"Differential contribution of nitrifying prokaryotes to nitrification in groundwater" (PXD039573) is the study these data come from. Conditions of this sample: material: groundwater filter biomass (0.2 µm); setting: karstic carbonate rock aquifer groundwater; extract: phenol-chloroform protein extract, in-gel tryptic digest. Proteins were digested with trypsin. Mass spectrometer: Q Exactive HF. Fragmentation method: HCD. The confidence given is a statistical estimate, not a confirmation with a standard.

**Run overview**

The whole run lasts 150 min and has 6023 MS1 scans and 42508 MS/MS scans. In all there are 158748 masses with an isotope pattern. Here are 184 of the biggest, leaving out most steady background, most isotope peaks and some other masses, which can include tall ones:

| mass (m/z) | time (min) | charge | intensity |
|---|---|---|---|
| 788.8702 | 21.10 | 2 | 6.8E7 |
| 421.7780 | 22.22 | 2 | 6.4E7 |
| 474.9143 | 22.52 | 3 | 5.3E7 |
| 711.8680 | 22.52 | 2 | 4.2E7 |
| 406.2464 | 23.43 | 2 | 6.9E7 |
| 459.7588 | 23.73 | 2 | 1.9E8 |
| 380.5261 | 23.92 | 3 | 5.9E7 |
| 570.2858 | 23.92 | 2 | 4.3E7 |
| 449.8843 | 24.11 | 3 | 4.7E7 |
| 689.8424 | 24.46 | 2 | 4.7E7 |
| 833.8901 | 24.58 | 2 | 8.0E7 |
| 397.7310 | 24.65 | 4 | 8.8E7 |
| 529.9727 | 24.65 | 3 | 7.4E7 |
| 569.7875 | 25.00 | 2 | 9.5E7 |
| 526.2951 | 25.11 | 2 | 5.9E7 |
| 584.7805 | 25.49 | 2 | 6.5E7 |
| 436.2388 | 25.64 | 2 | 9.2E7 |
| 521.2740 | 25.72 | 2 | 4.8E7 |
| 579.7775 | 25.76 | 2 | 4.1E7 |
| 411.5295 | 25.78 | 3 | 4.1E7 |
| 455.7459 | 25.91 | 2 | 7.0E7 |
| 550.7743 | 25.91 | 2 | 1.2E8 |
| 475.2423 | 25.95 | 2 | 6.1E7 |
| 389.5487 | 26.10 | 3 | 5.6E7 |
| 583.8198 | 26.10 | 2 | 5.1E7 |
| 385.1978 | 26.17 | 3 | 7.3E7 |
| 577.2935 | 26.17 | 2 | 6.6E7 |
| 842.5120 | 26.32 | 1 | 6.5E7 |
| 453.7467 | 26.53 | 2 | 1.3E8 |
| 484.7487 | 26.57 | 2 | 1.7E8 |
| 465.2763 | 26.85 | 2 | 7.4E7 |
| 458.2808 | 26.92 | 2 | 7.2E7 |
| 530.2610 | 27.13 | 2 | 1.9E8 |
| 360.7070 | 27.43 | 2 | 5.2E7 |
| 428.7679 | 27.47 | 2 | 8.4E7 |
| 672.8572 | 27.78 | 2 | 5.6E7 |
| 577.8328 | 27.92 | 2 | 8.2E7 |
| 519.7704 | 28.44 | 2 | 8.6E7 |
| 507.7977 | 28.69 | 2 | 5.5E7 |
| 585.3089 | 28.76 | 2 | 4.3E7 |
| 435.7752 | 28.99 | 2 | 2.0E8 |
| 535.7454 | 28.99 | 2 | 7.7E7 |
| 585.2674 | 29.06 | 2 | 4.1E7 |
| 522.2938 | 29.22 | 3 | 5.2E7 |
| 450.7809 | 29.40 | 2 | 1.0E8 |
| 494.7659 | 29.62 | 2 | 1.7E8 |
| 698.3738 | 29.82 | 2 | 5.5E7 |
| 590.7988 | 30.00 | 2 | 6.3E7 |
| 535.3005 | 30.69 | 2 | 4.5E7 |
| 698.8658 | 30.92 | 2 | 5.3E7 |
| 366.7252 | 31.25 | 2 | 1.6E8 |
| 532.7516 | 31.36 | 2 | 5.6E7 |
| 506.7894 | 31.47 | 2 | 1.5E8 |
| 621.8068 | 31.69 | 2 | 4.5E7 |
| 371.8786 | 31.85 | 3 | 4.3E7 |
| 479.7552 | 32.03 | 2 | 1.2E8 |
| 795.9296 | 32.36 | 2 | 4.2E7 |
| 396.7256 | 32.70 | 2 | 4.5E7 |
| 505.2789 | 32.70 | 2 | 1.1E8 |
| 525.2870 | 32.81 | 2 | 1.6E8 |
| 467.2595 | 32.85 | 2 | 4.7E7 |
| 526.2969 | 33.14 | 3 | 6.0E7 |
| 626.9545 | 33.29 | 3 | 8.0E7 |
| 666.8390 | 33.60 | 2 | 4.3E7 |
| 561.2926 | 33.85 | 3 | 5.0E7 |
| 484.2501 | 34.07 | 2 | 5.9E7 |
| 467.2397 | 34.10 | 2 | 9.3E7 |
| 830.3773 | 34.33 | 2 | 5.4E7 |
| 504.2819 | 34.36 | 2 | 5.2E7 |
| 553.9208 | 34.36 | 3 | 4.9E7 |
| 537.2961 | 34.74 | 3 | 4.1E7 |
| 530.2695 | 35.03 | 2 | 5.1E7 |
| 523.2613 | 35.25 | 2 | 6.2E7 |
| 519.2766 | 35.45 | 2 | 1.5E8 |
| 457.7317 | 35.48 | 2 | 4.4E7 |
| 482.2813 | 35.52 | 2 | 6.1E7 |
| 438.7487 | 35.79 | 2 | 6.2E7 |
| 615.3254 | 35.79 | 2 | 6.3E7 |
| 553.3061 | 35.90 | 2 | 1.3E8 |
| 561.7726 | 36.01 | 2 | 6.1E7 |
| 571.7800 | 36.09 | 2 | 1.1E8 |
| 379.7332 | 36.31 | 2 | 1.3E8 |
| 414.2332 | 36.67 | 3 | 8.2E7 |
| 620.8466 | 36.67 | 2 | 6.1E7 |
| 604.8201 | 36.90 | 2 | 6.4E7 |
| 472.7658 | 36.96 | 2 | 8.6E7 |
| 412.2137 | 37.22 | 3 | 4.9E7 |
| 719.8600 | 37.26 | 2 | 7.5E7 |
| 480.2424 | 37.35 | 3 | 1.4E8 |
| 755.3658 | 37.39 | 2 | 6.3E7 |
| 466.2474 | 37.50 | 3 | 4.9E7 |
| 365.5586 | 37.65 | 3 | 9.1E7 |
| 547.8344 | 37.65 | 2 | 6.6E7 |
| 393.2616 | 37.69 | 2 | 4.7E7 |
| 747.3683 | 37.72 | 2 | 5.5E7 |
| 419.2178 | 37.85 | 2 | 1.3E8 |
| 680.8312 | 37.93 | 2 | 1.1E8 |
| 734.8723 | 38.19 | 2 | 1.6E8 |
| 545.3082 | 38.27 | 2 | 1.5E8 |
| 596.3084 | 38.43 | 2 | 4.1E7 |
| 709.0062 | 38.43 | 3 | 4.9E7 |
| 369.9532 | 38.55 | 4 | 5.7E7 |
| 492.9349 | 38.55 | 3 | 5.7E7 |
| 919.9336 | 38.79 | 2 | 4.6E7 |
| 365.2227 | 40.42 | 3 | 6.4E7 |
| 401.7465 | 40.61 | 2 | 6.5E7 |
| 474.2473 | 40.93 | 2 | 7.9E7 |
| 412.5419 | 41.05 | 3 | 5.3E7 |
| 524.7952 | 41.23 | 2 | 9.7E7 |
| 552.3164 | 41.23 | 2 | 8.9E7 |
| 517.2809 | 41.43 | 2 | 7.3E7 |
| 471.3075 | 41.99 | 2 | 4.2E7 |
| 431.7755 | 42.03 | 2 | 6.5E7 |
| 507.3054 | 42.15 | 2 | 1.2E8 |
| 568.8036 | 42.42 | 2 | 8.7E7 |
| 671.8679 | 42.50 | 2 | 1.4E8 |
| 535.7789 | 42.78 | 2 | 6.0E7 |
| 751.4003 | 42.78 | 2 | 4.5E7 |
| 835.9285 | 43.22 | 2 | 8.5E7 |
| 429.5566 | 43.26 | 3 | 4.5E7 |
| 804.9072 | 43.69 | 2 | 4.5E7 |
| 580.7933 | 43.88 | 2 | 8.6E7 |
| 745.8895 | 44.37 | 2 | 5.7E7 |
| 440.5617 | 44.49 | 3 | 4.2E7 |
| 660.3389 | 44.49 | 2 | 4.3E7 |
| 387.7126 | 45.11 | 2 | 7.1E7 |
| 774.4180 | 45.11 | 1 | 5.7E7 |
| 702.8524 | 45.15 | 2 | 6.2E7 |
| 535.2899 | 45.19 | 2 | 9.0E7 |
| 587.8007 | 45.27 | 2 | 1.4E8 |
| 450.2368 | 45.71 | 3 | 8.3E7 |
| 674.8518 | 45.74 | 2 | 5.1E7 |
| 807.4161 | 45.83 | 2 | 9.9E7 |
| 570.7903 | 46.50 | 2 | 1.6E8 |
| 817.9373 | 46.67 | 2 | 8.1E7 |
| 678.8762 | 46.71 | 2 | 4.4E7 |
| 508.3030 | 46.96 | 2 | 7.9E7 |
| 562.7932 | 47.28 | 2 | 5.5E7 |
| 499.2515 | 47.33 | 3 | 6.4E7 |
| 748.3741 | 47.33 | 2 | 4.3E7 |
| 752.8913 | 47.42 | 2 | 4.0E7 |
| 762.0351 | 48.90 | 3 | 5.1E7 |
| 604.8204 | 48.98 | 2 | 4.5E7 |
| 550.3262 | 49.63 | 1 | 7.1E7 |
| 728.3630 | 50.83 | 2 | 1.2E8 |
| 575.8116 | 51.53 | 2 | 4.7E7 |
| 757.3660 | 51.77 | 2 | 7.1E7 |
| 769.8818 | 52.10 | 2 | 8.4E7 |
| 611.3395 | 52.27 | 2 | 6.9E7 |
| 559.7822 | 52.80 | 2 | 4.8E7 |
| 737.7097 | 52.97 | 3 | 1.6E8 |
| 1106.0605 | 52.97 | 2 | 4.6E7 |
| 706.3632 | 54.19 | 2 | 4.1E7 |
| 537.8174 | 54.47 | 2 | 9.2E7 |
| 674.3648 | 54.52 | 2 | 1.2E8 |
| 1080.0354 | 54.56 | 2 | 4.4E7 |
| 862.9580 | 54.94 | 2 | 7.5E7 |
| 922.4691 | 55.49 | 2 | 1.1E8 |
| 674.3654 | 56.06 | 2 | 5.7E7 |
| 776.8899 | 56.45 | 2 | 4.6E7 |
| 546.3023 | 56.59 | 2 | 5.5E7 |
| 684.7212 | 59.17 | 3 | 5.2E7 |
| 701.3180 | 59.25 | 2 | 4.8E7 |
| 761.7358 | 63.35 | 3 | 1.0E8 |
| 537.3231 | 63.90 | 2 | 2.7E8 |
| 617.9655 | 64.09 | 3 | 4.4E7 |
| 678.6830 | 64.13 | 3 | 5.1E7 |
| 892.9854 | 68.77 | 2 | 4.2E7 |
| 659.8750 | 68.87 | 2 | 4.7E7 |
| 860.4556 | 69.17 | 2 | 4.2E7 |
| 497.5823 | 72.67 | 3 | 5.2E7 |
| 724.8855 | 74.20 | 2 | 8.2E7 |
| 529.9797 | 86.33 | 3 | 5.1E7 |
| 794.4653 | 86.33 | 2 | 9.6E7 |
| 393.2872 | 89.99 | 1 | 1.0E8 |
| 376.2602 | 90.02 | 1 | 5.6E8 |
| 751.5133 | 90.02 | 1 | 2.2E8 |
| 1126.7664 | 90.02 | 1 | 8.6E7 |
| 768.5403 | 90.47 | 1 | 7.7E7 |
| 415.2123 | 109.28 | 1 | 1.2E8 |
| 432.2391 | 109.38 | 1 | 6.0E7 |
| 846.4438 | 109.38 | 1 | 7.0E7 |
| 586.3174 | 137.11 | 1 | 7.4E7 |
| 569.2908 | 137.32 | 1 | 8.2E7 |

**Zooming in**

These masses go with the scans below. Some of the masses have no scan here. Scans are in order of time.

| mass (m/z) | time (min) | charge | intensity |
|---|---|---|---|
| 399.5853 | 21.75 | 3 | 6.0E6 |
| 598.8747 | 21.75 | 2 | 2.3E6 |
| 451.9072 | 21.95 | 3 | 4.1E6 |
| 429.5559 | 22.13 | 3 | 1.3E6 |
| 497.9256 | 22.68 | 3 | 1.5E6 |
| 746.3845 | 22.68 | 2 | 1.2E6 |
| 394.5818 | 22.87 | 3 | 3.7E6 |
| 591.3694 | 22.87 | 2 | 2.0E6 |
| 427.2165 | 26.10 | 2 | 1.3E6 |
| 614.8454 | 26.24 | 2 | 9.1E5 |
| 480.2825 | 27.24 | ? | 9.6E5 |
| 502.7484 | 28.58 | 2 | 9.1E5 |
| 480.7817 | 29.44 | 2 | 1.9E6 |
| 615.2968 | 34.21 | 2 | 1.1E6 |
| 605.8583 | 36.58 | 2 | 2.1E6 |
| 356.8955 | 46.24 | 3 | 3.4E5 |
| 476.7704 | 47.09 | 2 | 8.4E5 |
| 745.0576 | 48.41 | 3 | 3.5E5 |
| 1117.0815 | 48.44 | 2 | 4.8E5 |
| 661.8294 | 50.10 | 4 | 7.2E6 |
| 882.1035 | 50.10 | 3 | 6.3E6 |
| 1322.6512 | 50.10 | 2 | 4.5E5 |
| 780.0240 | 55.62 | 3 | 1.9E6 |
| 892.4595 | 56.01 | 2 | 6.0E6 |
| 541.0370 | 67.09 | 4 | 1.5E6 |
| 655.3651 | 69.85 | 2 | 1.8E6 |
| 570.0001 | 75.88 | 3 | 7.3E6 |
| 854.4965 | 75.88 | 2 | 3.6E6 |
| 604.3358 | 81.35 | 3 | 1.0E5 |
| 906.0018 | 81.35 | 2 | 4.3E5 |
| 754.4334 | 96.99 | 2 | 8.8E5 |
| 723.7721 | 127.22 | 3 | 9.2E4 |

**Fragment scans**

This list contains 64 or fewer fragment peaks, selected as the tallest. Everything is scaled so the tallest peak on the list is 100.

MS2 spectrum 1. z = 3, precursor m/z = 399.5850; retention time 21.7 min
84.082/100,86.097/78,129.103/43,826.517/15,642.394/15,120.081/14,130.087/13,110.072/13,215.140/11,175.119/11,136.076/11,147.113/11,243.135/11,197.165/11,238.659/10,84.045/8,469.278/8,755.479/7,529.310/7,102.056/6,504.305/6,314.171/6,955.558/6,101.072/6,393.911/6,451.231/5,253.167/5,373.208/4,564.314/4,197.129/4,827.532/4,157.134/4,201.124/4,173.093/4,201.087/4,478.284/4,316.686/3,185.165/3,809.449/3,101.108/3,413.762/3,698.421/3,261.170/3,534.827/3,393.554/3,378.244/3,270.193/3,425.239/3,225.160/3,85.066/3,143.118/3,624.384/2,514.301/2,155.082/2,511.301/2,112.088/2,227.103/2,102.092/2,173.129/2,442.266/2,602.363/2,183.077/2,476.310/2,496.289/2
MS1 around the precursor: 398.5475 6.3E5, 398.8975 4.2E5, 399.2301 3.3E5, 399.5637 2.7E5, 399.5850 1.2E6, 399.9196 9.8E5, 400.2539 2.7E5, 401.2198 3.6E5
Marked peaks: 147.113 -> y1+ +K, 373.208 -> y3+ +PE, 529.310 -> y4+ +R, 642.394 -> y5+ +I, 755.479 -> y6+ +I, 378.244 -> y6++, 826.517 -> y7+ +A, 413.762 -> y7++, 955.558 -> y8+ +E, 478.284 -> y8++, 534.827 -> y9++ +I, 442.266 -> b4+, 129.103 -> y1-H2O+, 130.087 -> y1-NH3+, 511.301 -> y4-H2O+, 624.384 -> y5-H2O+, 469.278 -> y8-H2O++, 225.160 -> b2-NH3+, 425.239 -> b4-NH3+, 101.108 -> a1+, 393.911 -> precursor-NH3+++, 314.171 -> IEA internal, 496.289 -> IRPE internal, 84.045 -> immonium E-H2O, 84.082 -> immonium K-NH3, 86.097 -> immonium L/I, 102.056 -> immonium E, 112.088 -> immonium R-NH3
Sequence: KIEAIIRPEK (99%)

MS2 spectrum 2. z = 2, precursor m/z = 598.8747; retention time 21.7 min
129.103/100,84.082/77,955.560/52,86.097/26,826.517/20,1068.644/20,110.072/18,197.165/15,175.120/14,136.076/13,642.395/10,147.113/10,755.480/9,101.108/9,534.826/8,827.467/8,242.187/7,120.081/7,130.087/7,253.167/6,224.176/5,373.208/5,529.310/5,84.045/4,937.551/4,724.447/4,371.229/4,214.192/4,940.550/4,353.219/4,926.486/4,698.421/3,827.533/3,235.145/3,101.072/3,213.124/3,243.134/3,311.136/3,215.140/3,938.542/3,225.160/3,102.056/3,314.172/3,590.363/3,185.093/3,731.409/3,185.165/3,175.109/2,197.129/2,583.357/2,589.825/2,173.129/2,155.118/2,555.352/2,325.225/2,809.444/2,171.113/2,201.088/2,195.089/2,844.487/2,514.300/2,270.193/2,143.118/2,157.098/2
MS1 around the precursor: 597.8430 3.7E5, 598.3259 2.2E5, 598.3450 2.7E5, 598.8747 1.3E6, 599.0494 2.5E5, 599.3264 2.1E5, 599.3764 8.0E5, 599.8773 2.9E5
The same neutral mass as scan 1, in a different charge state and at about the same time. The peaks in common include that scan's y1+, y3+, y4+, y5+, y6+, y7+, y8+ and y9++.
Marked peaks: 147.113 -> y1+ +K, 373.208 -> y3+ +PE, 529.310 -> y4+ +R, 642.395 -> y5+ +I, 755.480 -> y6+ +I, 826.517 -> y7+ +A, 955.560 -> y8+ +E, 1068.644 -> y9+ +I, 534.826 -> y9++, 242.187 -> b2+ +KI, 371.229 -> b3+ +E, 555.352 -> b5+ +AI, 129.103 -> y1-H2O+, 130.087 -> y1-NH3+, 937.551 -> y8-H2O+, 938.542 -> y8-NH3+, 224.176 -> b2-H2O+, 225.160 -> b2-NH3+, 353.219 -> b3-H2O+, 101.108 -> a1+, 214.192 -> a2+, 590.363 -> precursor-NH3++, 314.172 -> IEA internal, 84.045 -> immonium E-H2O, 84.082 -> immonium K-NH3, 86.097 -> immonium L/I, 102.056 -> immonium E
Sequence: KIEAIIRPEK (99%)

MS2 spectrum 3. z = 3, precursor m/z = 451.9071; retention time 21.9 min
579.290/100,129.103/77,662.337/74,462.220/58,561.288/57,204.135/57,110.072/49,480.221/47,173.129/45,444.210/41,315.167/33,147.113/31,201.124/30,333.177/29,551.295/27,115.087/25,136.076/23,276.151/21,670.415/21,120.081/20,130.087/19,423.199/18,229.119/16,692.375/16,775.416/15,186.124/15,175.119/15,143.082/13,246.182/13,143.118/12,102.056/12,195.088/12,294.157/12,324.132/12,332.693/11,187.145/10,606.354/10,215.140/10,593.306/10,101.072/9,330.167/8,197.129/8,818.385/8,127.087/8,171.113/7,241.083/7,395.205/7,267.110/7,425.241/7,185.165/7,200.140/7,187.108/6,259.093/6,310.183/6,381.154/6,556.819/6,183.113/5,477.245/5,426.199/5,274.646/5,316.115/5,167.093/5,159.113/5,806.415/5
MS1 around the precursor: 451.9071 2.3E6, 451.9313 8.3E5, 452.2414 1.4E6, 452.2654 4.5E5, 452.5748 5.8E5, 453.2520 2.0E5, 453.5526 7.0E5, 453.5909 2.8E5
Marked peaks: 147.113 -> y1+ +K, 204.135 -> y2+ +G, 561.288 -> y5+ +EEV, 775.416 -> y7+ +TL, 579.290 -> b6+, 129.103 -> y1-H2O+, 130.087 -> y1-NH3+, 186.124 -> y2-H2O+, 187.108 -> y2-NH3+, 551.295 -> a6+, 102.056 -> immonium E, 110.072 -> immonium H
Sequence: GDGIVHTLEEVGK (55%); else GDGIVHLTEEVGK (5%); else GDGIVHTLEVEGK (5%); else anything else (35%)
Two adjacent residues could be the other way round.

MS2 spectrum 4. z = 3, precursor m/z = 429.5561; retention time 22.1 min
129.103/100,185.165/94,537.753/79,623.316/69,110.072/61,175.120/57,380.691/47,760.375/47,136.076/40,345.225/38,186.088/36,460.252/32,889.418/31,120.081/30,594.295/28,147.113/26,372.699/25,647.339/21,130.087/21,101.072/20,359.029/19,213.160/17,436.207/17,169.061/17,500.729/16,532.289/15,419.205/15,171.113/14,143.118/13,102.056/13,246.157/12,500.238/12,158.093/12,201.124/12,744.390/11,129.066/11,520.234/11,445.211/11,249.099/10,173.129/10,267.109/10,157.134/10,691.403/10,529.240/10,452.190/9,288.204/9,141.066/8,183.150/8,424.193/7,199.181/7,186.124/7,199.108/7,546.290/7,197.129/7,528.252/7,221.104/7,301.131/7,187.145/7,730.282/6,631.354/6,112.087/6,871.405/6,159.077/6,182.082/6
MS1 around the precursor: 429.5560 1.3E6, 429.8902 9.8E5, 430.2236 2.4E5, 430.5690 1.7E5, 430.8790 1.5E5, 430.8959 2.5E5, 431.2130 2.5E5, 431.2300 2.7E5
Marked peaks: 175.120 -> y1+ +R, 246.157 -> y2+ +A, 345.225 -> y3+ +V, 460.252 -> y4+ +D, 623.316 -> y5+ +Y, 760.375 -> y6+ +H, 380.691 -> y6++, 889.418 -> y7+ +E, 445.211 -> y7++, 537.753 -> y9++ +GQ, 213.160 -> b2+ +IV, 158.093 -> y1-NH3+, 871.405 -> y7-H2O+, 436.207 -> y7-H2O++, 500.238 -> y8-H2O++, 500.729 -> y8-NH3++, 529.240 -> y9-NH3++, 185.165 -> a2+, 143.118 -> VA-CO internal, 171.113 -> VA internal, 186.088 -> GQ internal, 249.099 -> EH-H2O internal, 267.109 -> EH internal, 301.131 -> HY internal, 452.190 -> GQEH internal, 101.072 -> immonium Q, 102.056 -> immonium E, 110.072 -> immonium H, 112.087 -> immonium R-NH3, 136.076 -> immonium Y
Sequence: IVGQEHYDVAR (75%); else anything else (25%)

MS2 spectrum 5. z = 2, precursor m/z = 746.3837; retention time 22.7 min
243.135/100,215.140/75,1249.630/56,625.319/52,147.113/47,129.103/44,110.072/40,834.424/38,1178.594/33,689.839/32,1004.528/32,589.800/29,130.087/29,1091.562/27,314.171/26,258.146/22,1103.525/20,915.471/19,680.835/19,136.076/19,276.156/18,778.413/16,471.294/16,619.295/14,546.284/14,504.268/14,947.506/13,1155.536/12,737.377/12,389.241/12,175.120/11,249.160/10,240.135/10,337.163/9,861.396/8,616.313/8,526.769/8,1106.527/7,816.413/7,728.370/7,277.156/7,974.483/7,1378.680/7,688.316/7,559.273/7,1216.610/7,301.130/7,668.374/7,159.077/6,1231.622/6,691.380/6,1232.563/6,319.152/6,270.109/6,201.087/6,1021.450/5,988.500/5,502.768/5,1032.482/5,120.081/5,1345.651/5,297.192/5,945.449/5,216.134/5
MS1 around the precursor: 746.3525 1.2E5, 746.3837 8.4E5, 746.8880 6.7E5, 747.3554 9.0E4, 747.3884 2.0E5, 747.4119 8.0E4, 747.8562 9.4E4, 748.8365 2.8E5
Marked peaks: 147.113 -> y1+ +K, 276.156 -> y2+ +E, 389.241 -> y3+ +I, 504.268 -> y4+ +D, 619.295 -> y5+ +D, 834.424 -> y7+ +SK, 947.506 -> y8+ +L, 1004.528 -> y9+ +G, 502.768 -> y9++, 1091.562 -> y10+ +S, 546.284 -> y10++, 1178.594 -> y11+ +S, 589.800 -> y11++, 1249.630 -> y12+ +A, 625.319 -> y12++, 1378.680 -> y13+ +E, 689.839 -> y13++, 243.135 -> b2+ +IE, 314.171 -> b3+ +A, 988.500 -> b10+, 1103.525 -> b11+ +D, 1216.610 -> b12+ +I, 1345.651 -> b13+ +E, 129.103 -> y1-H2O+, 130.087 -> y1-NH3+, 258.146 -> y2-H2O+, 816.413 -> y7-H2O+, 1231.622 -> y12-H2O+, 616.313 -> y12-H2O++, 680.835 -> y13-H2O++, 215.140 -> a2+, 737.377 -> precursor-H2O++, 159.077 -> AS internal, 201.087 -> EA internal, 216.134 -> SK internal
Sequence: IEASSGLSKDDIEK (99%)

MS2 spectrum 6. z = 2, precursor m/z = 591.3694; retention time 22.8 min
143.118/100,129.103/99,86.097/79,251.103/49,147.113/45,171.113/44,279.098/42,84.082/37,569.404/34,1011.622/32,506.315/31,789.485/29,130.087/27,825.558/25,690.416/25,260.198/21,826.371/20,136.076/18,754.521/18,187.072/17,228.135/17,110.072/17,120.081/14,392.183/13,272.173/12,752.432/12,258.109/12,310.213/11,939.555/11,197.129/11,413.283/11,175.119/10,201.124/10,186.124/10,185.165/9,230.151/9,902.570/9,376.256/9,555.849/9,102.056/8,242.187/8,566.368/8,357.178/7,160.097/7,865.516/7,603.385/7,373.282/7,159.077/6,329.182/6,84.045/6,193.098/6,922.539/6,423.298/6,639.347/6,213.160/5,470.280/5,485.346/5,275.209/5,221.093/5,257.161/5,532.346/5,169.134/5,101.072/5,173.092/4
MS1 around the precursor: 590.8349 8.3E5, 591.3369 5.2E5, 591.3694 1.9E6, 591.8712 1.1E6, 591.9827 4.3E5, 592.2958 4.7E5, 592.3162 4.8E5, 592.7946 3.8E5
Marked peaks: 147.113 -> y1+ +K, 260.198 -> y2+ +L, 373.282 -> y3+ +I, 569.404 -> y5+ +PV, 754.521 -> y7+ +GK, 825.558 -> y8+ +A, 413.283 -> y8++, 1011.622 -> y10+ +GE, 506.315 -> y10++, 555.849 -> y11++ +V, 171.113 -> b2+ +AV, 228.135 -> b3+ +G, 357.178 -> b4+ +E, 922.539 -> b10+, 129.103 -> y1-H2O+, 130.087 -> y1-NH3+, 242.187 -> y2-H2O+, 143.118 -> a2+, 329.182 -> a4+, 159.077 -> GE-CO internal, 169.134 -> PV-CO internal, 185.165 -> VI-CO internal, 186.124 -> GK internal, 187.072 -> GE internal, 197.129 -> PV internal, 213.160 -> VI internal, 257.161 -> AGK internal, 258.109 -> GEA internal, 310.213 -> PVI internal, 423.298 -> PVIL internal, 84.045 -> immonium E-H2O, 84.082 -> immonium K-NH3, 86.097 -> immonium L/I, 102.056 -> immonium E
Sequence: AVGEAGKPVILK (99%)

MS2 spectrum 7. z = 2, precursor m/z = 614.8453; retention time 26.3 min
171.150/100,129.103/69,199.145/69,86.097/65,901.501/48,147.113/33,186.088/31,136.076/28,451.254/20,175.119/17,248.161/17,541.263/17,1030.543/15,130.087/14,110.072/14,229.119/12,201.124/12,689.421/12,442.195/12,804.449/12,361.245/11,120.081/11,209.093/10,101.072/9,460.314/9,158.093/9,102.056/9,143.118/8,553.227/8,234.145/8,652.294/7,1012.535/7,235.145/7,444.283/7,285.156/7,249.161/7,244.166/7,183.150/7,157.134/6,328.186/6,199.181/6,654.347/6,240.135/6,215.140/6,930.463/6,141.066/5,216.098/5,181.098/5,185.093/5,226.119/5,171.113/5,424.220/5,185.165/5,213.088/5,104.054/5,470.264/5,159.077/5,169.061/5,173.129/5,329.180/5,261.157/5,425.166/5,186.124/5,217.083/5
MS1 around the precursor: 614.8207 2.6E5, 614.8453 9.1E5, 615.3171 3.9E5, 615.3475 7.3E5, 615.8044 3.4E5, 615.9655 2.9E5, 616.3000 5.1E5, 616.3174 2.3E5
Marked peaks: -
Sequence: no reliable match

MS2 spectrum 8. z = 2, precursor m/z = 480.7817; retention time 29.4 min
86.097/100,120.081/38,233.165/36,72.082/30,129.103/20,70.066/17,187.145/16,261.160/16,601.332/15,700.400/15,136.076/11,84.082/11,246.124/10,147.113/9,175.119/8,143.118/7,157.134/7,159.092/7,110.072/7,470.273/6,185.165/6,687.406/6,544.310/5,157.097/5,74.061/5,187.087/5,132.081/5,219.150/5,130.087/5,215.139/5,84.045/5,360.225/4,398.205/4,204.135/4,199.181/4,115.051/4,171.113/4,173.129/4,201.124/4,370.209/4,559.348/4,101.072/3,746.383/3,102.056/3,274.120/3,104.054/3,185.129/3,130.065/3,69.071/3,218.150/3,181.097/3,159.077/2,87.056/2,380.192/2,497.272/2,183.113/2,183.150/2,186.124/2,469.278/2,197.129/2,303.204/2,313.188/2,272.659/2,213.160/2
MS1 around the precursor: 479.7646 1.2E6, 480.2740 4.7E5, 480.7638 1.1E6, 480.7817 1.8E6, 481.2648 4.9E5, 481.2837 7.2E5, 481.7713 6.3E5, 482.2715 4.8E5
Marked peaks: 147.113 -> y1+ +K, 204.135 -> y2+ +G, 303.204 -> y3+ +V, 544.310 -> y6+ +PSG, 272.659 -> y6++, 700.400 -> y8+ +VG, 261.160 -> b2+ +IF, 360.225 -> b3+ +V, 601.332 -> b6+ +GPS, 129.103 -> y1-H2O+, 130.087 -> y1-NH3+, 186.124 -> y2-H2O+, 233.165 -> a2+, 157.097 -> VG internal, 398.205 -> PSGVG internal, 70.066 -> immonium P, 72.082 -> immonium V, 84.082 -> immonium K-NH3, 86.097 -> immonium L/I, 120.081 -> immonium F
Sequence: IFVGPSGVGK (99%)

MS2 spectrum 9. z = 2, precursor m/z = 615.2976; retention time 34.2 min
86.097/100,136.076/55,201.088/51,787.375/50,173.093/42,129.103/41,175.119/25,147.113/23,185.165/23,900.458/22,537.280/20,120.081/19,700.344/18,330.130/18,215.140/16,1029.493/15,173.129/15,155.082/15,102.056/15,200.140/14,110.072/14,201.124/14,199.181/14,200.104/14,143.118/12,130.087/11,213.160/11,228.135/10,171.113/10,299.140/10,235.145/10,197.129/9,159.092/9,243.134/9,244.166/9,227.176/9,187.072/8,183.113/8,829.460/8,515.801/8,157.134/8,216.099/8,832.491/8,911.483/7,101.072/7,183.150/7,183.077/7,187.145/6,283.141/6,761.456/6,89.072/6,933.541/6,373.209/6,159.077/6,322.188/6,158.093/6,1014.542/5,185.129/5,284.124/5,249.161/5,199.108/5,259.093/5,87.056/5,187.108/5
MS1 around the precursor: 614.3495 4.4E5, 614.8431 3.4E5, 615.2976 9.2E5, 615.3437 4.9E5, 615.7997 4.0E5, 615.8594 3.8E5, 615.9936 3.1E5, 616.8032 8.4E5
Marked peaks: 175.119 -> y1+ +R, 322.188 -> y2+ +F, 537.280 -> y4+ +SQ, 700.344 -> y5+ +Y, 787.375 -> y6+ +S, 900.458 -> y7+ +L, 1029.493 -> y8+ +E, 201.088 -> b2+ +AE, 330.130 -> b3+ +E, 158.093 -> y1-NH3+, 183.077 -> b2-H2O+, 173.093 -> a2+, 173.129 -> LS-CO internal, 183.113 -> LS-H2O internal, 201.124 -> LS internal, 215.140 -> EL-CO internal, 216.099 -> SQ internal, 243.134 -> EL internal, 259.093 -> EE internal, 86.097 -> immonium L/I, 101.072 -> immonium Q, 102.056 -> immonium E, 120.081 -> immonium F, 136.076 -> immonium Y
Sequence: AEELSYSQFR (75%); else AEEISYSQFR (25%)
I/L variants: identical fragment masses.

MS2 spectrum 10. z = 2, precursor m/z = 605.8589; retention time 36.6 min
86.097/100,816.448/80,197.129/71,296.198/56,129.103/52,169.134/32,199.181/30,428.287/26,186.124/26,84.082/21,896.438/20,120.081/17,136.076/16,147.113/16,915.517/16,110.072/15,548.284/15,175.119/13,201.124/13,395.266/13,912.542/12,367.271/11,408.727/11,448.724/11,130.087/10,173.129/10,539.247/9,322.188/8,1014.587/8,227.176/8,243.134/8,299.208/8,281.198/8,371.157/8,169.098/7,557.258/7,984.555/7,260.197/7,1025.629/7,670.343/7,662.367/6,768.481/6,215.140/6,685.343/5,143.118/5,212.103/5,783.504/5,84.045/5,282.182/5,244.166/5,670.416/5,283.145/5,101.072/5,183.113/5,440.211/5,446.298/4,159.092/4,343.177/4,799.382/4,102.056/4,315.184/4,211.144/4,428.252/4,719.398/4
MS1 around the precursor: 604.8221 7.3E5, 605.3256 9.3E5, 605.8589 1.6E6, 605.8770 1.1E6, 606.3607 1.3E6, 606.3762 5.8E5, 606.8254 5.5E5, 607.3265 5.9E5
Marked peaks: 147.113 -> y1+ +K, 260.197 -> y2+ +I, 446.298 -> y4+ +SV, 662.367 -> y6+ +SE, 719.398 -> y7+ +G, 816.448 -> y8+ +P, 408.727 -> y8++, 915.517 -> y9+ +V, 1014.587 -> y10+ +V, 197.129 -> b2+ +VP, 296.198 -> b3+ +V, 395.266 -> b4+ +V, 129.103 -> y1-H2O+, 130.087 -> y1-NH3+, 428.287 -> y4-H2O+, 169.134 -> a2+, 367.271 -> a4+, 371.157 -> PGSE internal, 557.258 -> PGSESV internal, 84.045 -> immonium E-H2O, 84.082 -> immonium K-NH3, 86.097 -> immonium L/I, 102.056 -> immonium E
Sequence: VPVVPGSESVIK (99%)

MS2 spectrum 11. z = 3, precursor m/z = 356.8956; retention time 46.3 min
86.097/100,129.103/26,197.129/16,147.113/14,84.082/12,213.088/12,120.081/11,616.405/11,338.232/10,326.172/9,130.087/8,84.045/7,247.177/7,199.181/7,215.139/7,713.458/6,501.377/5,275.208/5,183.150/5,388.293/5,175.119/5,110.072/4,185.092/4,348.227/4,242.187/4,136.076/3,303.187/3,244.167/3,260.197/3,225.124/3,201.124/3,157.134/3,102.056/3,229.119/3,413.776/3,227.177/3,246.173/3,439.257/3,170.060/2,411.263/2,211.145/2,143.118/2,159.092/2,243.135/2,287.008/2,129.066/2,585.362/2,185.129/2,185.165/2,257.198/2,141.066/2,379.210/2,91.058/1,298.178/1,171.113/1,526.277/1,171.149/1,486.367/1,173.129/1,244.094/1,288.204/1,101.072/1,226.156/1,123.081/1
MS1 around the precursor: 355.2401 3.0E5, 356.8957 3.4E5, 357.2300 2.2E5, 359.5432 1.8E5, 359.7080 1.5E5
Marked peaks: 147.113 -> y1+ +K, 275.208 -> y2+ +K, 388.293 -> y3+ +I, 501.377 -> y4+ +I, 616.405 -> y5+ +D, 713.458 -> y6+ +P, 413.776 -> y7++ +I, 243.135 -> b2+ +EI, 129.103 -> y1-H2O+, 130.087 -> y1-NH3+, 257.198 -> y2-H2O+, 348.227 -> y6-H2O++, 225.124 -> b2-H2O+, 102.056 -> a1+, 215.139 -> a2+, 183.150 -> IP-CO internal, 185.092 -> PD-CO internal, 199.181 -> II-CO internal, 201.124 -> DI-CO internal, 211.145 -> IP internal, 213.088 -> PD internal, 227.177 -> II internal, 229.119 -> DI internal, 242.187 -> IK internal, 326.172 -> IPD internal, 439.257 -> IIPD internal, 84.045 -> immonium E-H2O, 84.082 -> immonium K-NH3, 86.097 -> immonium L/I
Sequence: EIIPDIIKK (99%)

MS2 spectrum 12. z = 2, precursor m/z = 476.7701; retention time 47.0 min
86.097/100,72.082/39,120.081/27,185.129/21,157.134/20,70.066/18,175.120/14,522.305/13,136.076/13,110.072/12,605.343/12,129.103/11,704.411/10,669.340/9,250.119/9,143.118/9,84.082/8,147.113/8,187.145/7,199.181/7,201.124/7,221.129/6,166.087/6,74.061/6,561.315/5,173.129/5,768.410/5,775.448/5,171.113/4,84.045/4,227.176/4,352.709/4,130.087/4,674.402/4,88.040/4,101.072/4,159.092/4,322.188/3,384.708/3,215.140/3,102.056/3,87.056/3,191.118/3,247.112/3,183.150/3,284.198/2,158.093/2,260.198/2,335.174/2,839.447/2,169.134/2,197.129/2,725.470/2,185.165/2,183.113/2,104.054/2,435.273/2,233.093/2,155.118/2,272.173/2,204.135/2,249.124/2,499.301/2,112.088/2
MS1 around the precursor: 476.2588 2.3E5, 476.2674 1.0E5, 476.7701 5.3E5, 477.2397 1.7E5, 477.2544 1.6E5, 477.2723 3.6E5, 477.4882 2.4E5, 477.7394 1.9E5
Marked peaks: 175.120 -> y1+ +R, 322.188 -> y2+ +F, 435.273 -> y3+ +L, 522.305 -> y4+ +S, 669.340 -> y5+ +M(ox), 335.174 -> y5++, 768.410 -> y6+ +V, 384.708 -> y6++, 839.447 -> y7+ +A, 185.129 -> b2+ +LA, 284.198 -> b3+ +V, 158.093 -> y1-NH3+, 605.343 -> y5-CH4SO+, 704.411 -> y6-CH4SO+, 352.709 -> y6-CH4SO++, 775.448 -> y7-CH4SO+, 157.134 -> a2+, 143.118 -> AV-CO internal, 171.113 -> AV internal, 173.129 -> SL-CO internal, 183.113 -> SL-H2O internal, 201.124 -> SL internal, 247.112 -> VM(ox) internal, 72.082 -> immonium V, 86.097 -> immonium L/I, 104.054 -> immonium M, 112.088 -> immonium R-NH3, 120.081 -> immonium F
Sequence: LAVM(ox)SLFR (99%)

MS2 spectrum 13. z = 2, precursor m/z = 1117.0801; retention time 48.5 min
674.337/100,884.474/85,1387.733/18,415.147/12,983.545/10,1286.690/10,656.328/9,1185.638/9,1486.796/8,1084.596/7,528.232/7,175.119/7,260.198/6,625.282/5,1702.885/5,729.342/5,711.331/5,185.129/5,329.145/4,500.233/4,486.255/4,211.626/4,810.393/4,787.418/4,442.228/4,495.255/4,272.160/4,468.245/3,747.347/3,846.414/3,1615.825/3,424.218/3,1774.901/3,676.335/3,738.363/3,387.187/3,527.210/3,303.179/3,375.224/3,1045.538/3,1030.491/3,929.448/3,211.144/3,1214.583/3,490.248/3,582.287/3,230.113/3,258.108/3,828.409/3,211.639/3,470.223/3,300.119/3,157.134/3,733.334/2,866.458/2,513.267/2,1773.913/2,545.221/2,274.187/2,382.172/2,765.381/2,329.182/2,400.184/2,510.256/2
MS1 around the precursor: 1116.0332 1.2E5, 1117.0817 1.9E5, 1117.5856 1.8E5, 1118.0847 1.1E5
Marked peaks: 260.198 -> y2+ +LK, 375.224 -> y3+ +D, 490.248 -> y4+ +D, 674.337 -> y6+ +PS, 787.418 -> y7+ +I, 884.474 -> y8+ +P, 983.545 -> y9+ +V, 1084.596 -> y10+ +T, 1185.638 -> y11+ +T, 1286.690 -> y12+ +T, 1387.733 -> y13+ +T, 1486.796 -> y14+ +V, 1615.825 -> y15+ +E, 1702.885 -> y16+ +S, 1773.913 -> y17+ +A, 185.129 -> b2+ +LA, 272.160 -> b3+ +S, 747.347 -> b8+, 846.414 -> b9+ +V, 656.328 -> y6-H2O+, 866.458 -> y8-H2O+, 442.228 -> b5-H2O+, 513.267 -> b6-H2O+, 729.342 -> b8-H2O+, 828.409 -> b9-H2O+, 929.448 -> b10-H2O+, 1030.491 -> b11-H2O+, 157.134 -> a2+, 211.144 -> PI internal, 300.119 -> PSD internal, 387.187 -> ASEV internal, 415.147 -> PSDD internal, 510.256 -> PIPSD internal, 528.232 -> PSDDL internal, 625.282 -> PIPSDD internal, 1774.901 -> y17+ iso1
Sequence: LASSTASEVTTTTVPIPSDDLK (99%)

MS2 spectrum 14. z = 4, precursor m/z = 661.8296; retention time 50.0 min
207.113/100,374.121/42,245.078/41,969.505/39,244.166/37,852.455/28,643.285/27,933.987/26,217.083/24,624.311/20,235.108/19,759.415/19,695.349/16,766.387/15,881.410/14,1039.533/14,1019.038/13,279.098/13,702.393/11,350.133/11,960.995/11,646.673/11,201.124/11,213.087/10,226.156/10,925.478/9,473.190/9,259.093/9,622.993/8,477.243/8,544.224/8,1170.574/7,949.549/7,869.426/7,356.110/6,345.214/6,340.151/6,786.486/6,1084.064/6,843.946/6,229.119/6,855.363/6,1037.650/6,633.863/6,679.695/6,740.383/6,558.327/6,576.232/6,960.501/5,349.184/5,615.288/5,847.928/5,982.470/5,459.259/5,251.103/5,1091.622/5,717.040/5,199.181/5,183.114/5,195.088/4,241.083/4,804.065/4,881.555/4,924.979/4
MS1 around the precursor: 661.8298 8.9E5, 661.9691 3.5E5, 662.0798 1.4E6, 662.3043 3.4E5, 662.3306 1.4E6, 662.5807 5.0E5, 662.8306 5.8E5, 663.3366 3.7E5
Marked peaks: 244.166 -> y2+ +PK, 345.214 -> y3+ +T, 459.259 -> y4+ +N, 558.327 -> y5+ +V, 881.555 -> y8+ +PLI, 1037.650 -> y9+ +R, 633.863 -> y11++ +ND, 702.393 -> y12++ +H, 759.415 -> y13++ +N, 852.455 -> y14++ +W, 933.987 -> y15++ +Y, 622.993 -> y15+++, 969.505 -> y16++ +A, 646.673 -> y16+++, 1019.038 -> y17++ +V, 679.695 -> y17+++, 804.065 -> y20+++ +DEE, 235.108 -> b2+ +AY, 350.133 -> b3+ +D, 226.156 -> y2-H2O+, 843.946 -> y14-NH3++, 924.979 -> y15-H2O++, 925.478 -> y15-NH3++, 960.501 -> y16-H2O++, 960.995 -> y16-NH3++, 207.113 -> a2+, 201.124 -> EV-CO internal, 217.083 -> DE-CO internal, 229.119 -> EV internal, 241.083 -> EE-H2O internal, 245.078 -> DE internal, 251.103 -> YD-CO internal, 259.093 -> EE internal, 279.098 -> YD internal, 356.110 -> DEE-H2O internal, 374.121 -> DEE internal, 473.190 -> DEEV internal
Sequence: AYDEEVAYWNHNDRPLIVNTPK (99%)

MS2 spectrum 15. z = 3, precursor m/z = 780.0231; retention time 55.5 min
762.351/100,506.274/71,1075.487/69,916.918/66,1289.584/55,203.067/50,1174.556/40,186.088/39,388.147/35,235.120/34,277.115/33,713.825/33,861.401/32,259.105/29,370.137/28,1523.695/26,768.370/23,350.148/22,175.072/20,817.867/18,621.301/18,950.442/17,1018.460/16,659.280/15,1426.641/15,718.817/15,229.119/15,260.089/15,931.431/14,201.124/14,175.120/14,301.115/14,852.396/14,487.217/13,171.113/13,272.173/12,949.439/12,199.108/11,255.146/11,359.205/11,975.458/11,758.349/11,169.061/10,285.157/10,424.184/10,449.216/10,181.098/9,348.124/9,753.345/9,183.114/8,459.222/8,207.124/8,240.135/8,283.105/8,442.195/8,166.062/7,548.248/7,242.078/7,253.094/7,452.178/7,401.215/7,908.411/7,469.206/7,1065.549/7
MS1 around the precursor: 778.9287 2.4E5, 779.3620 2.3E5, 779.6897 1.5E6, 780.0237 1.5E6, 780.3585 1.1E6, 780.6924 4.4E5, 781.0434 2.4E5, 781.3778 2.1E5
Marked peaks: 175.120 -> y1+ +R, 272.173 -> y2+ +P, 359.205 -> y3+ +S, 506.274 -> y4+ +F, 621.301 -> y5+ +D, 768.370 -> y6+ +F, 931.431 -> y7+ +Y, 1018.460 -> y8+ +S, 1075.487 -> y9+ +G, 1174.556 -> y10+ +V, 1289.584 -> y11+ +D, 1426.641 -> y12+ +H, 713.825 -> y12++, 1523.695 -> y13+ +P, 762.351 -> y13++, 861.401 -> y15++ +PT, 975.458 -> y17++ +VE, 203.067 -> b2+ +SN(deam), 260.089 -> b3+ +G, 388.147 -> b4+ +Q, 487.217 -> b5+ +V, 255.146 -> y2-NH3+, 753.345 -> y13-H2O++, 852.396 -> y15-H2O++, 916.918 -> y16-H2O++, 242.078 -> b3-H2O+, 370.137 -> b4-H2O+, 469.206 -> b5-H2O+, 175.072 -> a2+, 459.222 -> a5+, 171.113 -> PT-CO internal, 181.098 -> PT-H2O internal, 186.088 -> GQ internal, 199.108 -> PT internal, 201.124 -> VE-CO internal, 207.124 -> PH-CO internal, 229.119 -> VE internal, 235.120 -> PH internal, 253.094 -> HD internal, 285.157 -> GQV internal, 301.115 -> N(deam)GQ internal, 350.148 -> PHD internal, 449.216 -> PHDV internal, 548.248 -> PTPHD internal
Sequence: SN(deam)GQVEPTPHDVGSYFDFSPR picked at isotope +1 (90%)

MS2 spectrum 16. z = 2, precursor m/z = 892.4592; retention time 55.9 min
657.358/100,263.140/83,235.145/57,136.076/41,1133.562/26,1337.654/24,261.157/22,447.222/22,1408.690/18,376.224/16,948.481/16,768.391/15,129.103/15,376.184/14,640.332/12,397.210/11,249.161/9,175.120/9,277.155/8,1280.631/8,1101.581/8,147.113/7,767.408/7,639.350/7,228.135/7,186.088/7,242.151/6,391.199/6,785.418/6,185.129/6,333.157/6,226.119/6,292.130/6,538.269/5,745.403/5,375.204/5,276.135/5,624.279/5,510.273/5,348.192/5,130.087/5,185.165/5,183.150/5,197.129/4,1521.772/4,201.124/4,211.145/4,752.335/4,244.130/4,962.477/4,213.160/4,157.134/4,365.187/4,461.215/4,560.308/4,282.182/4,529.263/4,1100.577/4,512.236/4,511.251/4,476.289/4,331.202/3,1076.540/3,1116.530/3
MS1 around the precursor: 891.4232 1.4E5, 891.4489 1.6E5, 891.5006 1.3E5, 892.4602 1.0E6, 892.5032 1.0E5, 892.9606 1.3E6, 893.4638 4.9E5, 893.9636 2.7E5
Marked peaks: 147.113 -> y1+ +K, 261.157 -> y2+ +N, 376.184 -> y3+ +D, 447.222 -> y4+ +A, 560.308 -> y5+ +I, 657.358 -> y6+ +P, 785.418 -> y7+ +Q, 948.481 -> y8+ +Y, 1076.540 -> y9+ +Q, 1133.562 -> y10+ +G, 1280.631 -> y11+ +F, 1337.654 -> y12+ +G, 1408.690 -> y13+ +A, 1521.772 -> y14+ +L, 263.140 -> b2+ +VY, 376.224 -> b3+ +L, 129.103 -> y1-H2O+, 130.087 -> y1-NH3+, 244.130 -> y2-NH3+, 639.350 -> y6-H2O+, 640.332 -> y6-NH3+, 767.408 -> y7-H2O+, 768.391 -> y7-NH3+, 1116.530 -> y10-NH3+, 235.145 -> a2+, 157.134 -> LA-CO internal, 183.150 -> PI-CO internal, 185.129 -> LA internal, 186.088 -> GQ internal, 211.145 -> PI internal, 226.119 -> QP internal, 242.151 -> LAG internal, 249.161 -> YL-CO internal, 276.135 -> AGF internal, 277.155 -> YL internal, 282.182 -> PIA internal, 292.130 -> QY internal, 333.157 -> FGQ internal, 348.192 -> YLA internal, 397.210 -> PIAD internal, 511.251 -> PIADN internal, 136.076 -> immonium Y
Sequence: VYLAGFGQYQPIADNK (99%)

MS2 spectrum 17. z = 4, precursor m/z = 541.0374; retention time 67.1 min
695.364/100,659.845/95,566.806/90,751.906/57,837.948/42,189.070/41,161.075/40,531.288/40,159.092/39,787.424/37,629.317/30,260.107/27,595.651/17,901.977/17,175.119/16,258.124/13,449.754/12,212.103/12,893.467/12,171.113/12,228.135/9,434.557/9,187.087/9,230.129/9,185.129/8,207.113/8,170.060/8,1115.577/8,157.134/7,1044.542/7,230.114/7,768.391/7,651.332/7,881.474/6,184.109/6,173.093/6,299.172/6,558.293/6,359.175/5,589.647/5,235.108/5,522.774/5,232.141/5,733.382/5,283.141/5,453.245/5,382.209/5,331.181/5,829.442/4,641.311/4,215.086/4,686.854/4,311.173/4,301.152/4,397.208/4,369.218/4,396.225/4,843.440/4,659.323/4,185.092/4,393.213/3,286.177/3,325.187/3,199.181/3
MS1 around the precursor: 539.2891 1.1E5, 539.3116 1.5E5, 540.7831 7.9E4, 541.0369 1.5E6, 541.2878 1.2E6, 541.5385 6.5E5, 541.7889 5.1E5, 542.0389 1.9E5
Marked peaks: -
Sequence: unidentified

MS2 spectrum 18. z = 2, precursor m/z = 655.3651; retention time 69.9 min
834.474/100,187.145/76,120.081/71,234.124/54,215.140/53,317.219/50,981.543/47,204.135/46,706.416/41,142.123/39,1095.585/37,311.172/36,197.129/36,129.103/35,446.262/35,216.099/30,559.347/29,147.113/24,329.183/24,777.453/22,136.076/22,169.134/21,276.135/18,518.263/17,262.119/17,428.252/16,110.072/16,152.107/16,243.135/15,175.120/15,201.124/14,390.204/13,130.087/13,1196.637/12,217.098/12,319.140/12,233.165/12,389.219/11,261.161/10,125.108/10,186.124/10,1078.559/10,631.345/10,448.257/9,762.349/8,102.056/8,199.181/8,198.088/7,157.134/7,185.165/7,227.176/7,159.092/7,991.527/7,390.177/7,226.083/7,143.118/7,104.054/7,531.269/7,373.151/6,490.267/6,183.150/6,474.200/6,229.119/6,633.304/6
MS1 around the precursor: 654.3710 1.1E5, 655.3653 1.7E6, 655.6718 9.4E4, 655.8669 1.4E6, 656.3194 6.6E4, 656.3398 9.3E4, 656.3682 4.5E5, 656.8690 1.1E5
Marked peaks: 147.113 -> y1+ +K, 204.135 -> y2+ +G, 317.219 -> y3+ +L, 446.262 -> y4+ +E, 559.347 -> y5+ +L, 706.416 -> y6+ +F, 777.453 -> y7+ +A, 834.474 -> y8+ +G, 981.543 -> y9+ +F, 1095.585 -> y10+ +N, 1196.637 -> y11+ +T, 215.140 -> b2+ +LT, 329.183 -> b3+ +N, 129.103 -> y1-H2O+, 130.087 -> y1-NH3+, 186.124 -> y2-H2O+, 428.252 -> y4-H2O+, 1078.559 -> y10-NH3+, 197.129 -> b2-H2O+, 311.172 -> b3-H2O+, 187.145 -> a2+, 198.088 -> TN-H2O internal, 216.099 -> TN internal, 233.165 -> FL-CO internal, 234.124 -> NF-CO internal, 243.135 -> LE internal, 261.161 -> FL internal, 262.119 -> NF internal, 276.135 -> FGA internal, 319.140 -> NFG internal, 389.219 -> GAFL internal, 390.177 -> NFGA internal, 390.204 -> FLE internal, 102.056 -> immonium E, 120.081 -> immonium F
Sequence: LTNFGAFLELGK (99%)

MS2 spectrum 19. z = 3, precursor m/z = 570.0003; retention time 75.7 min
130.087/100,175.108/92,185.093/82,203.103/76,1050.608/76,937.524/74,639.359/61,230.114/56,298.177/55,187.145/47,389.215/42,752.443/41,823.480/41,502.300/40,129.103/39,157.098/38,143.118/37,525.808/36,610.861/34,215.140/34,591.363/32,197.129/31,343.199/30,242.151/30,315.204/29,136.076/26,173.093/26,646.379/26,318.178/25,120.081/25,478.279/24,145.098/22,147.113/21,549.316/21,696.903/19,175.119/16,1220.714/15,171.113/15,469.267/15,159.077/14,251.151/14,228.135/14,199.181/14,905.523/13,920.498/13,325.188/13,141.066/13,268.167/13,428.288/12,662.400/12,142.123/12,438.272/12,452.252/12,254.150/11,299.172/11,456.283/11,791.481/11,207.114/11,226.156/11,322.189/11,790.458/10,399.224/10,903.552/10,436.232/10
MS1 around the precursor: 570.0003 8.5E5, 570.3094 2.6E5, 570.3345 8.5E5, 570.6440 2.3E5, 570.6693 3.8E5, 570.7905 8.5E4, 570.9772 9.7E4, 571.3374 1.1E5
Marked peaks: 147.113 -> y1+ +K, 318.178 -> y3+ +GN, 389.215 -> y4+ +A, 502.300 -> y5+ +L, 639.359 -> y6+ +H, 752.443 -> y7+ +L, 823.480 -> y8+ +A, 937.524 -> y9+ +N, 469.267 -> y9++, 1050.608 -> y10+ +L, 525.808 -> y10++, 1220.714 -> y12+ +GI, 610.861 -> y12++, 646.379 -> y13++ +A, 696.903 -> y14++ +T, 203.103 -> b2+ +TT, 129.103 -> y1-H2O+, 130.087 -> y1-NH3+, 920.498 -> y9-NH3+, 185.093 -> b2-H2O+, 298.177 -> b3-H2O+, 399.224 -> b4-H2O+, 175.108 -> a2+, 143.118 -> GI-CO internal, 145.098 -> TA-CO internal, 171.113 -> GI internal, 173.093 -> TA internal, 187.145 -> TL-CO internal, 197.129 -> TL-H2O internal, 215.140 -> TL internal, 228.135 -> LN internal, 230.114 -> TAG internal, 242.151 -> AGI internal, 251.151 -> LH internal, 299.172 -> LNA internal, 322.189 -> ALH internal, 343.199 -> LTAG internal, 436.232 -> NALH internal
Sequence: TTLTAGILNALHLAGNK (99%)

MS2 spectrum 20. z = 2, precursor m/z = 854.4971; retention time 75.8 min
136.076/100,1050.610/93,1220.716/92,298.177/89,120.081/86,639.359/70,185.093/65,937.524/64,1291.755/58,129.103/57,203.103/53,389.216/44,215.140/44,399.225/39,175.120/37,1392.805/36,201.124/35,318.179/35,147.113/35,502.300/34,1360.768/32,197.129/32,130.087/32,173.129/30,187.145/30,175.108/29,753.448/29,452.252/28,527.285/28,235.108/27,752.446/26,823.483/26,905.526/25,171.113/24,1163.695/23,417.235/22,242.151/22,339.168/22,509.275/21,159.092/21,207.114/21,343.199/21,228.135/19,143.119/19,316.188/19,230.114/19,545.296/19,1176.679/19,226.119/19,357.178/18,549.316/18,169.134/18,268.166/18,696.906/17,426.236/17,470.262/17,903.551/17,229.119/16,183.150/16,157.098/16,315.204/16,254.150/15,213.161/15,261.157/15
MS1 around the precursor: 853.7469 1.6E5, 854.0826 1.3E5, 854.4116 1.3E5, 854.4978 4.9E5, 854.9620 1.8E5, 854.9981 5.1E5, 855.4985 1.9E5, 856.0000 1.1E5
Same neutral mass as scan 19, at another charge and at about the same time. Recurring here: that scan's y5+, y6+, y7+, y8+, y9+, y10+, y12+ and y14++.
Marked peaks: 147.113 -> y1+ +K, 261.157 -> y2+ +N, 318.179 -> y3+ +G, 389.216 -> y4+ +A, 502.300 -> y5+ +L, 639.359 -> y6+ +H, 752.446 -> y7+ +L, 823.483 -> y8+ +A, 937.524 -> y9+ +N, 1050.610 -> y10+ +L, 1163.695 -> y11+ +I, 1220.716 -> y12+ +G, 1291.755 -> y13+ +A, 1392.805 -> y14+ +T, 696.906 -> y14++, 753.448 -> y15++ +L, 203.103 -> b2+ +TT, 316.188 -> b3+ +L, 417.235 -> b4+ +T, 545.296 -> b6+ +AG, 129.103 -> y1-H2O+, 130.087 -> y1-NH3+, 185.093 -> b2-H2O+, 298.177 -> b3-H2O+, 399.225 -> b4-H2O+, 470.262 -> b5-H2O+, 527.285 -> b6-H2O+, 175.108 -> a2+, 143.119 -> GI-CO internal, 171.113 -> GI internal, 187.145 -> TL-CO internal, 197.129 -> TL-H2O internal, 215.140 -> TL internal, 228.135 -> LN internal, 230.114 -> TAG internal, 242.151 -> AGI internal, 343.199 -> LTAG internal
Sequence: TTLTAGILNALHLAGNK (99%)

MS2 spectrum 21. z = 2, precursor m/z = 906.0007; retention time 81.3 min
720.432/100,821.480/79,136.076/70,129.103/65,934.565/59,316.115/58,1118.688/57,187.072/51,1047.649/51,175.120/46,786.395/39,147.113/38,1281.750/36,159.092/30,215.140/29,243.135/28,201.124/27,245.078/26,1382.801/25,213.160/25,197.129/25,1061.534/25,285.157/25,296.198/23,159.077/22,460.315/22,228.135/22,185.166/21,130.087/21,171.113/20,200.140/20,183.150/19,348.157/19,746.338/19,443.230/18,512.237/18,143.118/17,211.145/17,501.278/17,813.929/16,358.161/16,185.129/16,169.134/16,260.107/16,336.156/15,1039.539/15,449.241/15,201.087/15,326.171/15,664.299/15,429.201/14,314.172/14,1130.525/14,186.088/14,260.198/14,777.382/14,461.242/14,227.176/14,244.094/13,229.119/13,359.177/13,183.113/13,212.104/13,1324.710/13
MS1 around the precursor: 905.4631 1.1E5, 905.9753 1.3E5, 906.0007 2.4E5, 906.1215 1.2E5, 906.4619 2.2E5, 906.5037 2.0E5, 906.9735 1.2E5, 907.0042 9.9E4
Marked peaks: 147.113 -> y1+ +K, 260.198 -> y2+ +L, 460.315 -> y4+ +SL, 720.432 -> y6+ +PY, 821.480 -> y7+ +T, 934.565 -> y8+ +I, 1047.649 -> y9+ +L, 1118.688 -> y10+ +A, 1281.750 -> y11+ +Y, 1382.801 -> y12+ +T, 187.072 -> b2+ +AD, 316.115 -> b3+ +E, 429.201 -> b4+ +L, 129.103 -> y1-H2O+, 130.087 -> y1-NH3+, 512.237 -> b5-H2O+, 746.338 -> b7-H2O+, 159.077 -> a2+, 183.113 -> SL-H2O internal, 185.129 -> AL internal, 197.129 -> LT-H2O internal, 201.124 -> SL internal, 215.140 -> LT internal, 227.176 -> LI internal, 243.135 -> EL internal, 245.078 -> DE internal, 336.156 -> TYA internal, 348.157 -> PYS internal, 358.161 -> DEL internal, 449.241 -> LTYA internal, 461.242 -> PYSL internal, 136.076 -> immonium Y
Sequence: ADELTYALITPYSLLK (99%)

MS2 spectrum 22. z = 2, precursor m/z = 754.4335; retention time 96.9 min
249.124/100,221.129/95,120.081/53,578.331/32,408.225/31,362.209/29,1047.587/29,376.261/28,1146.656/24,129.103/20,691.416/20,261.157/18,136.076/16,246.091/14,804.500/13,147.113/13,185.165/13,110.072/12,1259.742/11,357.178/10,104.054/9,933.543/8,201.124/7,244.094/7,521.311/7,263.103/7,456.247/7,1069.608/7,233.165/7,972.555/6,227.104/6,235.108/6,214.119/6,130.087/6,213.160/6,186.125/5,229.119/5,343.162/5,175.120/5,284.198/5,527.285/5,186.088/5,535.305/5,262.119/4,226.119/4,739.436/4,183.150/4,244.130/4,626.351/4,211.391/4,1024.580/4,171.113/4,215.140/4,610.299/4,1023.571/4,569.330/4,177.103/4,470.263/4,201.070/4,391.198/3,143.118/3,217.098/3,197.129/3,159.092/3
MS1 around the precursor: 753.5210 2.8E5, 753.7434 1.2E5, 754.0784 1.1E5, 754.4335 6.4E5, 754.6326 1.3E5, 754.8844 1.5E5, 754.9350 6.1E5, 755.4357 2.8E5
Marked peaks: 147.113 -> y1+ +K, 261.157 -> y2+ +N, 408.225 -> y3+ +F, 521.311 -> y4+ +I, 578.331 -> y5+ +G, 691.416 -> y6+ +L, 804.500 -> y7+ +L, 933.543 -> y8+ +E, 1047.587 -> y9+ +N, 1146.656 -> y10+ +V, 1259.742 -> y11+ +I, 249.124 -> b2+ +TF, 362.209 -> b3+ +I, 129.103 -> y1-H2O+, 130.087 -> y1-NH3+, 244.130 -> y2-NH3+, 391.198 -> y3-NH3+, 221.129 -> a2+, 143.118 -> LG-CO internal, 171.113 -> LG internal, 185.165 -> IV-CO internal, 186.125 -> VN-CO internal, 213.160 -> IV internal, 214.119 -> VN internal, 244.094 -> NE internal, 262.119 -> FN internal, 284.198 -> LLG internal, 343.162 -> VNE internal, 357.178 -> NEL internal, 456.247 -> IVNE internal, 470.263 -> NELL internal, 120.081 -> immonium F
Sequence: TFIVNELLGIFNK (99%)

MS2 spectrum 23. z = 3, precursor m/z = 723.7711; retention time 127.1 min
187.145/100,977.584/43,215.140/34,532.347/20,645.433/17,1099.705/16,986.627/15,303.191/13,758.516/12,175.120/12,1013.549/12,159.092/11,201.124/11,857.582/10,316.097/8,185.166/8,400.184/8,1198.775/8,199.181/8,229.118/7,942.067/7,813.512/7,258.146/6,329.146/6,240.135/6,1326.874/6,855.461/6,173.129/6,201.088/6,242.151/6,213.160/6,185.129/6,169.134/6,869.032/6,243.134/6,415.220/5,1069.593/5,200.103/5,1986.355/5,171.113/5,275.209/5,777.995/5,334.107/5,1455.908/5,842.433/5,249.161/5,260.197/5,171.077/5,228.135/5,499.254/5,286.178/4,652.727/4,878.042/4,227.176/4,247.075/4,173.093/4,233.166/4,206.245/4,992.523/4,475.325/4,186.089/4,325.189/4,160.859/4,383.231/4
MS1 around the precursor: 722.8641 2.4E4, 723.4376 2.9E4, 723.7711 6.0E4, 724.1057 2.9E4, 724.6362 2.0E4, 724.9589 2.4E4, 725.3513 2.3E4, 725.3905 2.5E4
Marked peaks: 275.209 -> y2+ +KK, 475.325 -> y4+ +SL, 532.347 -> y5+ +G, 645.433 -> y6+ +I, 758.516 -> y7+ +I, 857.582 -> y8+ +V, 986.627 -> y9+ +E, 1099.705 -> y10+ +I, 1198.775 -> y11+ +V, 1326.874 -> y12+ +K, 1455.908 -> y13+ +E, 777.995 -> y14++ +V, 813.512 -> y15++ +A, 942.067 -> y17++ +EQ, 977.584 -> y18++ +A, 215.140 -> b2+ +TI, 286.178 -> b3+ +A, 415.220 -> b4+ +E, 842.433 -> b8+, 1069.593 -> b10+ +KV, 869.032 -> y16-NH3++, 187.145 -> a2+, 171.113 -> AV internal, 173.093 -> AE-CO internal, 173.129 -> SL-CO internal, 185.129 -> IA internal, 185.166 -> VI-CO internal, 199.181 -> II-CO internal, 200.103 -> QA internal, 201.088 -> AE internal, 201.124 -> SL internal, 213.160 -> VI internal, 227.176 -> II internal, 229.118 -> VE internal, 240.135 -> EK-H2O internal, 243.134 -> IE internal, 258.146 -> EK internal, 329.146 -> AEQ internal, 400.184 -> AEQA internal
Sequence: TIAEQAVEKVIEVIIGSLKK picked at isotope +1 (99%)

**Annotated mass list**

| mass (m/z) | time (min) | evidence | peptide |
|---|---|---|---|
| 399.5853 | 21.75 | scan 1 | KIEAIIRPEK |
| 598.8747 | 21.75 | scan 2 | KIEAIIRPEK |
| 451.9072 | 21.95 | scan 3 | GDGIVHTLEEVGK (uncertain) |
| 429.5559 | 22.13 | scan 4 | IVGQEHYDVAR (uncertain) |
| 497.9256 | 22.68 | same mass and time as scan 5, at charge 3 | IEASSGLSKDDIEK |
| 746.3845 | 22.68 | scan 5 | IEASSGLSKDDIEK |
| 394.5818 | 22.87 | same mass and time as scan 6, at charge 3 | AVGEAGKPVILK |
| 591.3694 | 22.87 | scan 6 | AVGEAGKPVILK |
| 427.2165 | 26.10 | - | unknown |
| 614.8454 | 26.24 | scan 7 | unknown |
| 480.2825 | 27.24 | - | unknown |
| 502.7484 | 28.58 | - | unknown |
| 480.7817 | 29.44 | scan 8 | IFVGPSGVGK |
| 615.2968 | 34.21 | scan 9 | AEELSYSQFR (I or L uncertain) |
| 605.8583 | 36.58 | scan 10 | VPVVPGSESVIK |
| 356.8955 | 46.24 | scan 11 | EIIPDIIKK |
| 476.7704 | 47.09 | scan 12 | LAVM(ox)SLFR |
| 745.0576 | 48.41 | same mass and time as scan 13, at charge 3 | LASSTASEVTTTTVPIPSDDLK |
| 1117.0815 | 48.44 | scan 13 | LASSTASEVTTTTVPIPSDDLK |
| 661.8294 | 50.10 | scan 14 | AYDEEVAYWNHNDRPLIVNTPK |
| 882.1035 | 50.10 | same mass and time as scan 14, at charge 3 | AYDEEVAYWNHNDRPLIVNTPK |
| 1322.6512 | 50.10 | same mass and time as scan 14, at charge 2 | AYDEEVAYWNHNDRPLIVNTPK |
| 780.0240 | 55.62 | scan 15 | SN(deam)GQVEPTPHDVGSYFDFSPR picked at isotope +1 |
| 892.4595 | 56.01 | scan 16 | VYLAGFGQYQPIADNK |
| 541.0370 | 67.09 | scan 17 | unknown |
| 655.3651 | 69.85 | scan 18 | LTNFGAFLELGK |
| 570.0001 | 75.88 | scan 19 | TTLTAGILNALHLAGNK |
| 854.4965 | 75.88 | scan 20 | TTLTAGILNALHLAGNK |
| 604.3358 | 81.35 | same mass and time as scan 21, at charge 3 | ADELTYALITPYSLLK |
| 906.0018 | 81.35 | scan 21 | ADELTYALITPYSLLK |
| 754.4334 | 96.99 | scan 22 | TFIVNELLGIFNK |
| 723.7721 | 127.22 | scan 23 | TIAEQAVEKVIEVIIGSLKK picked at isotope +1 |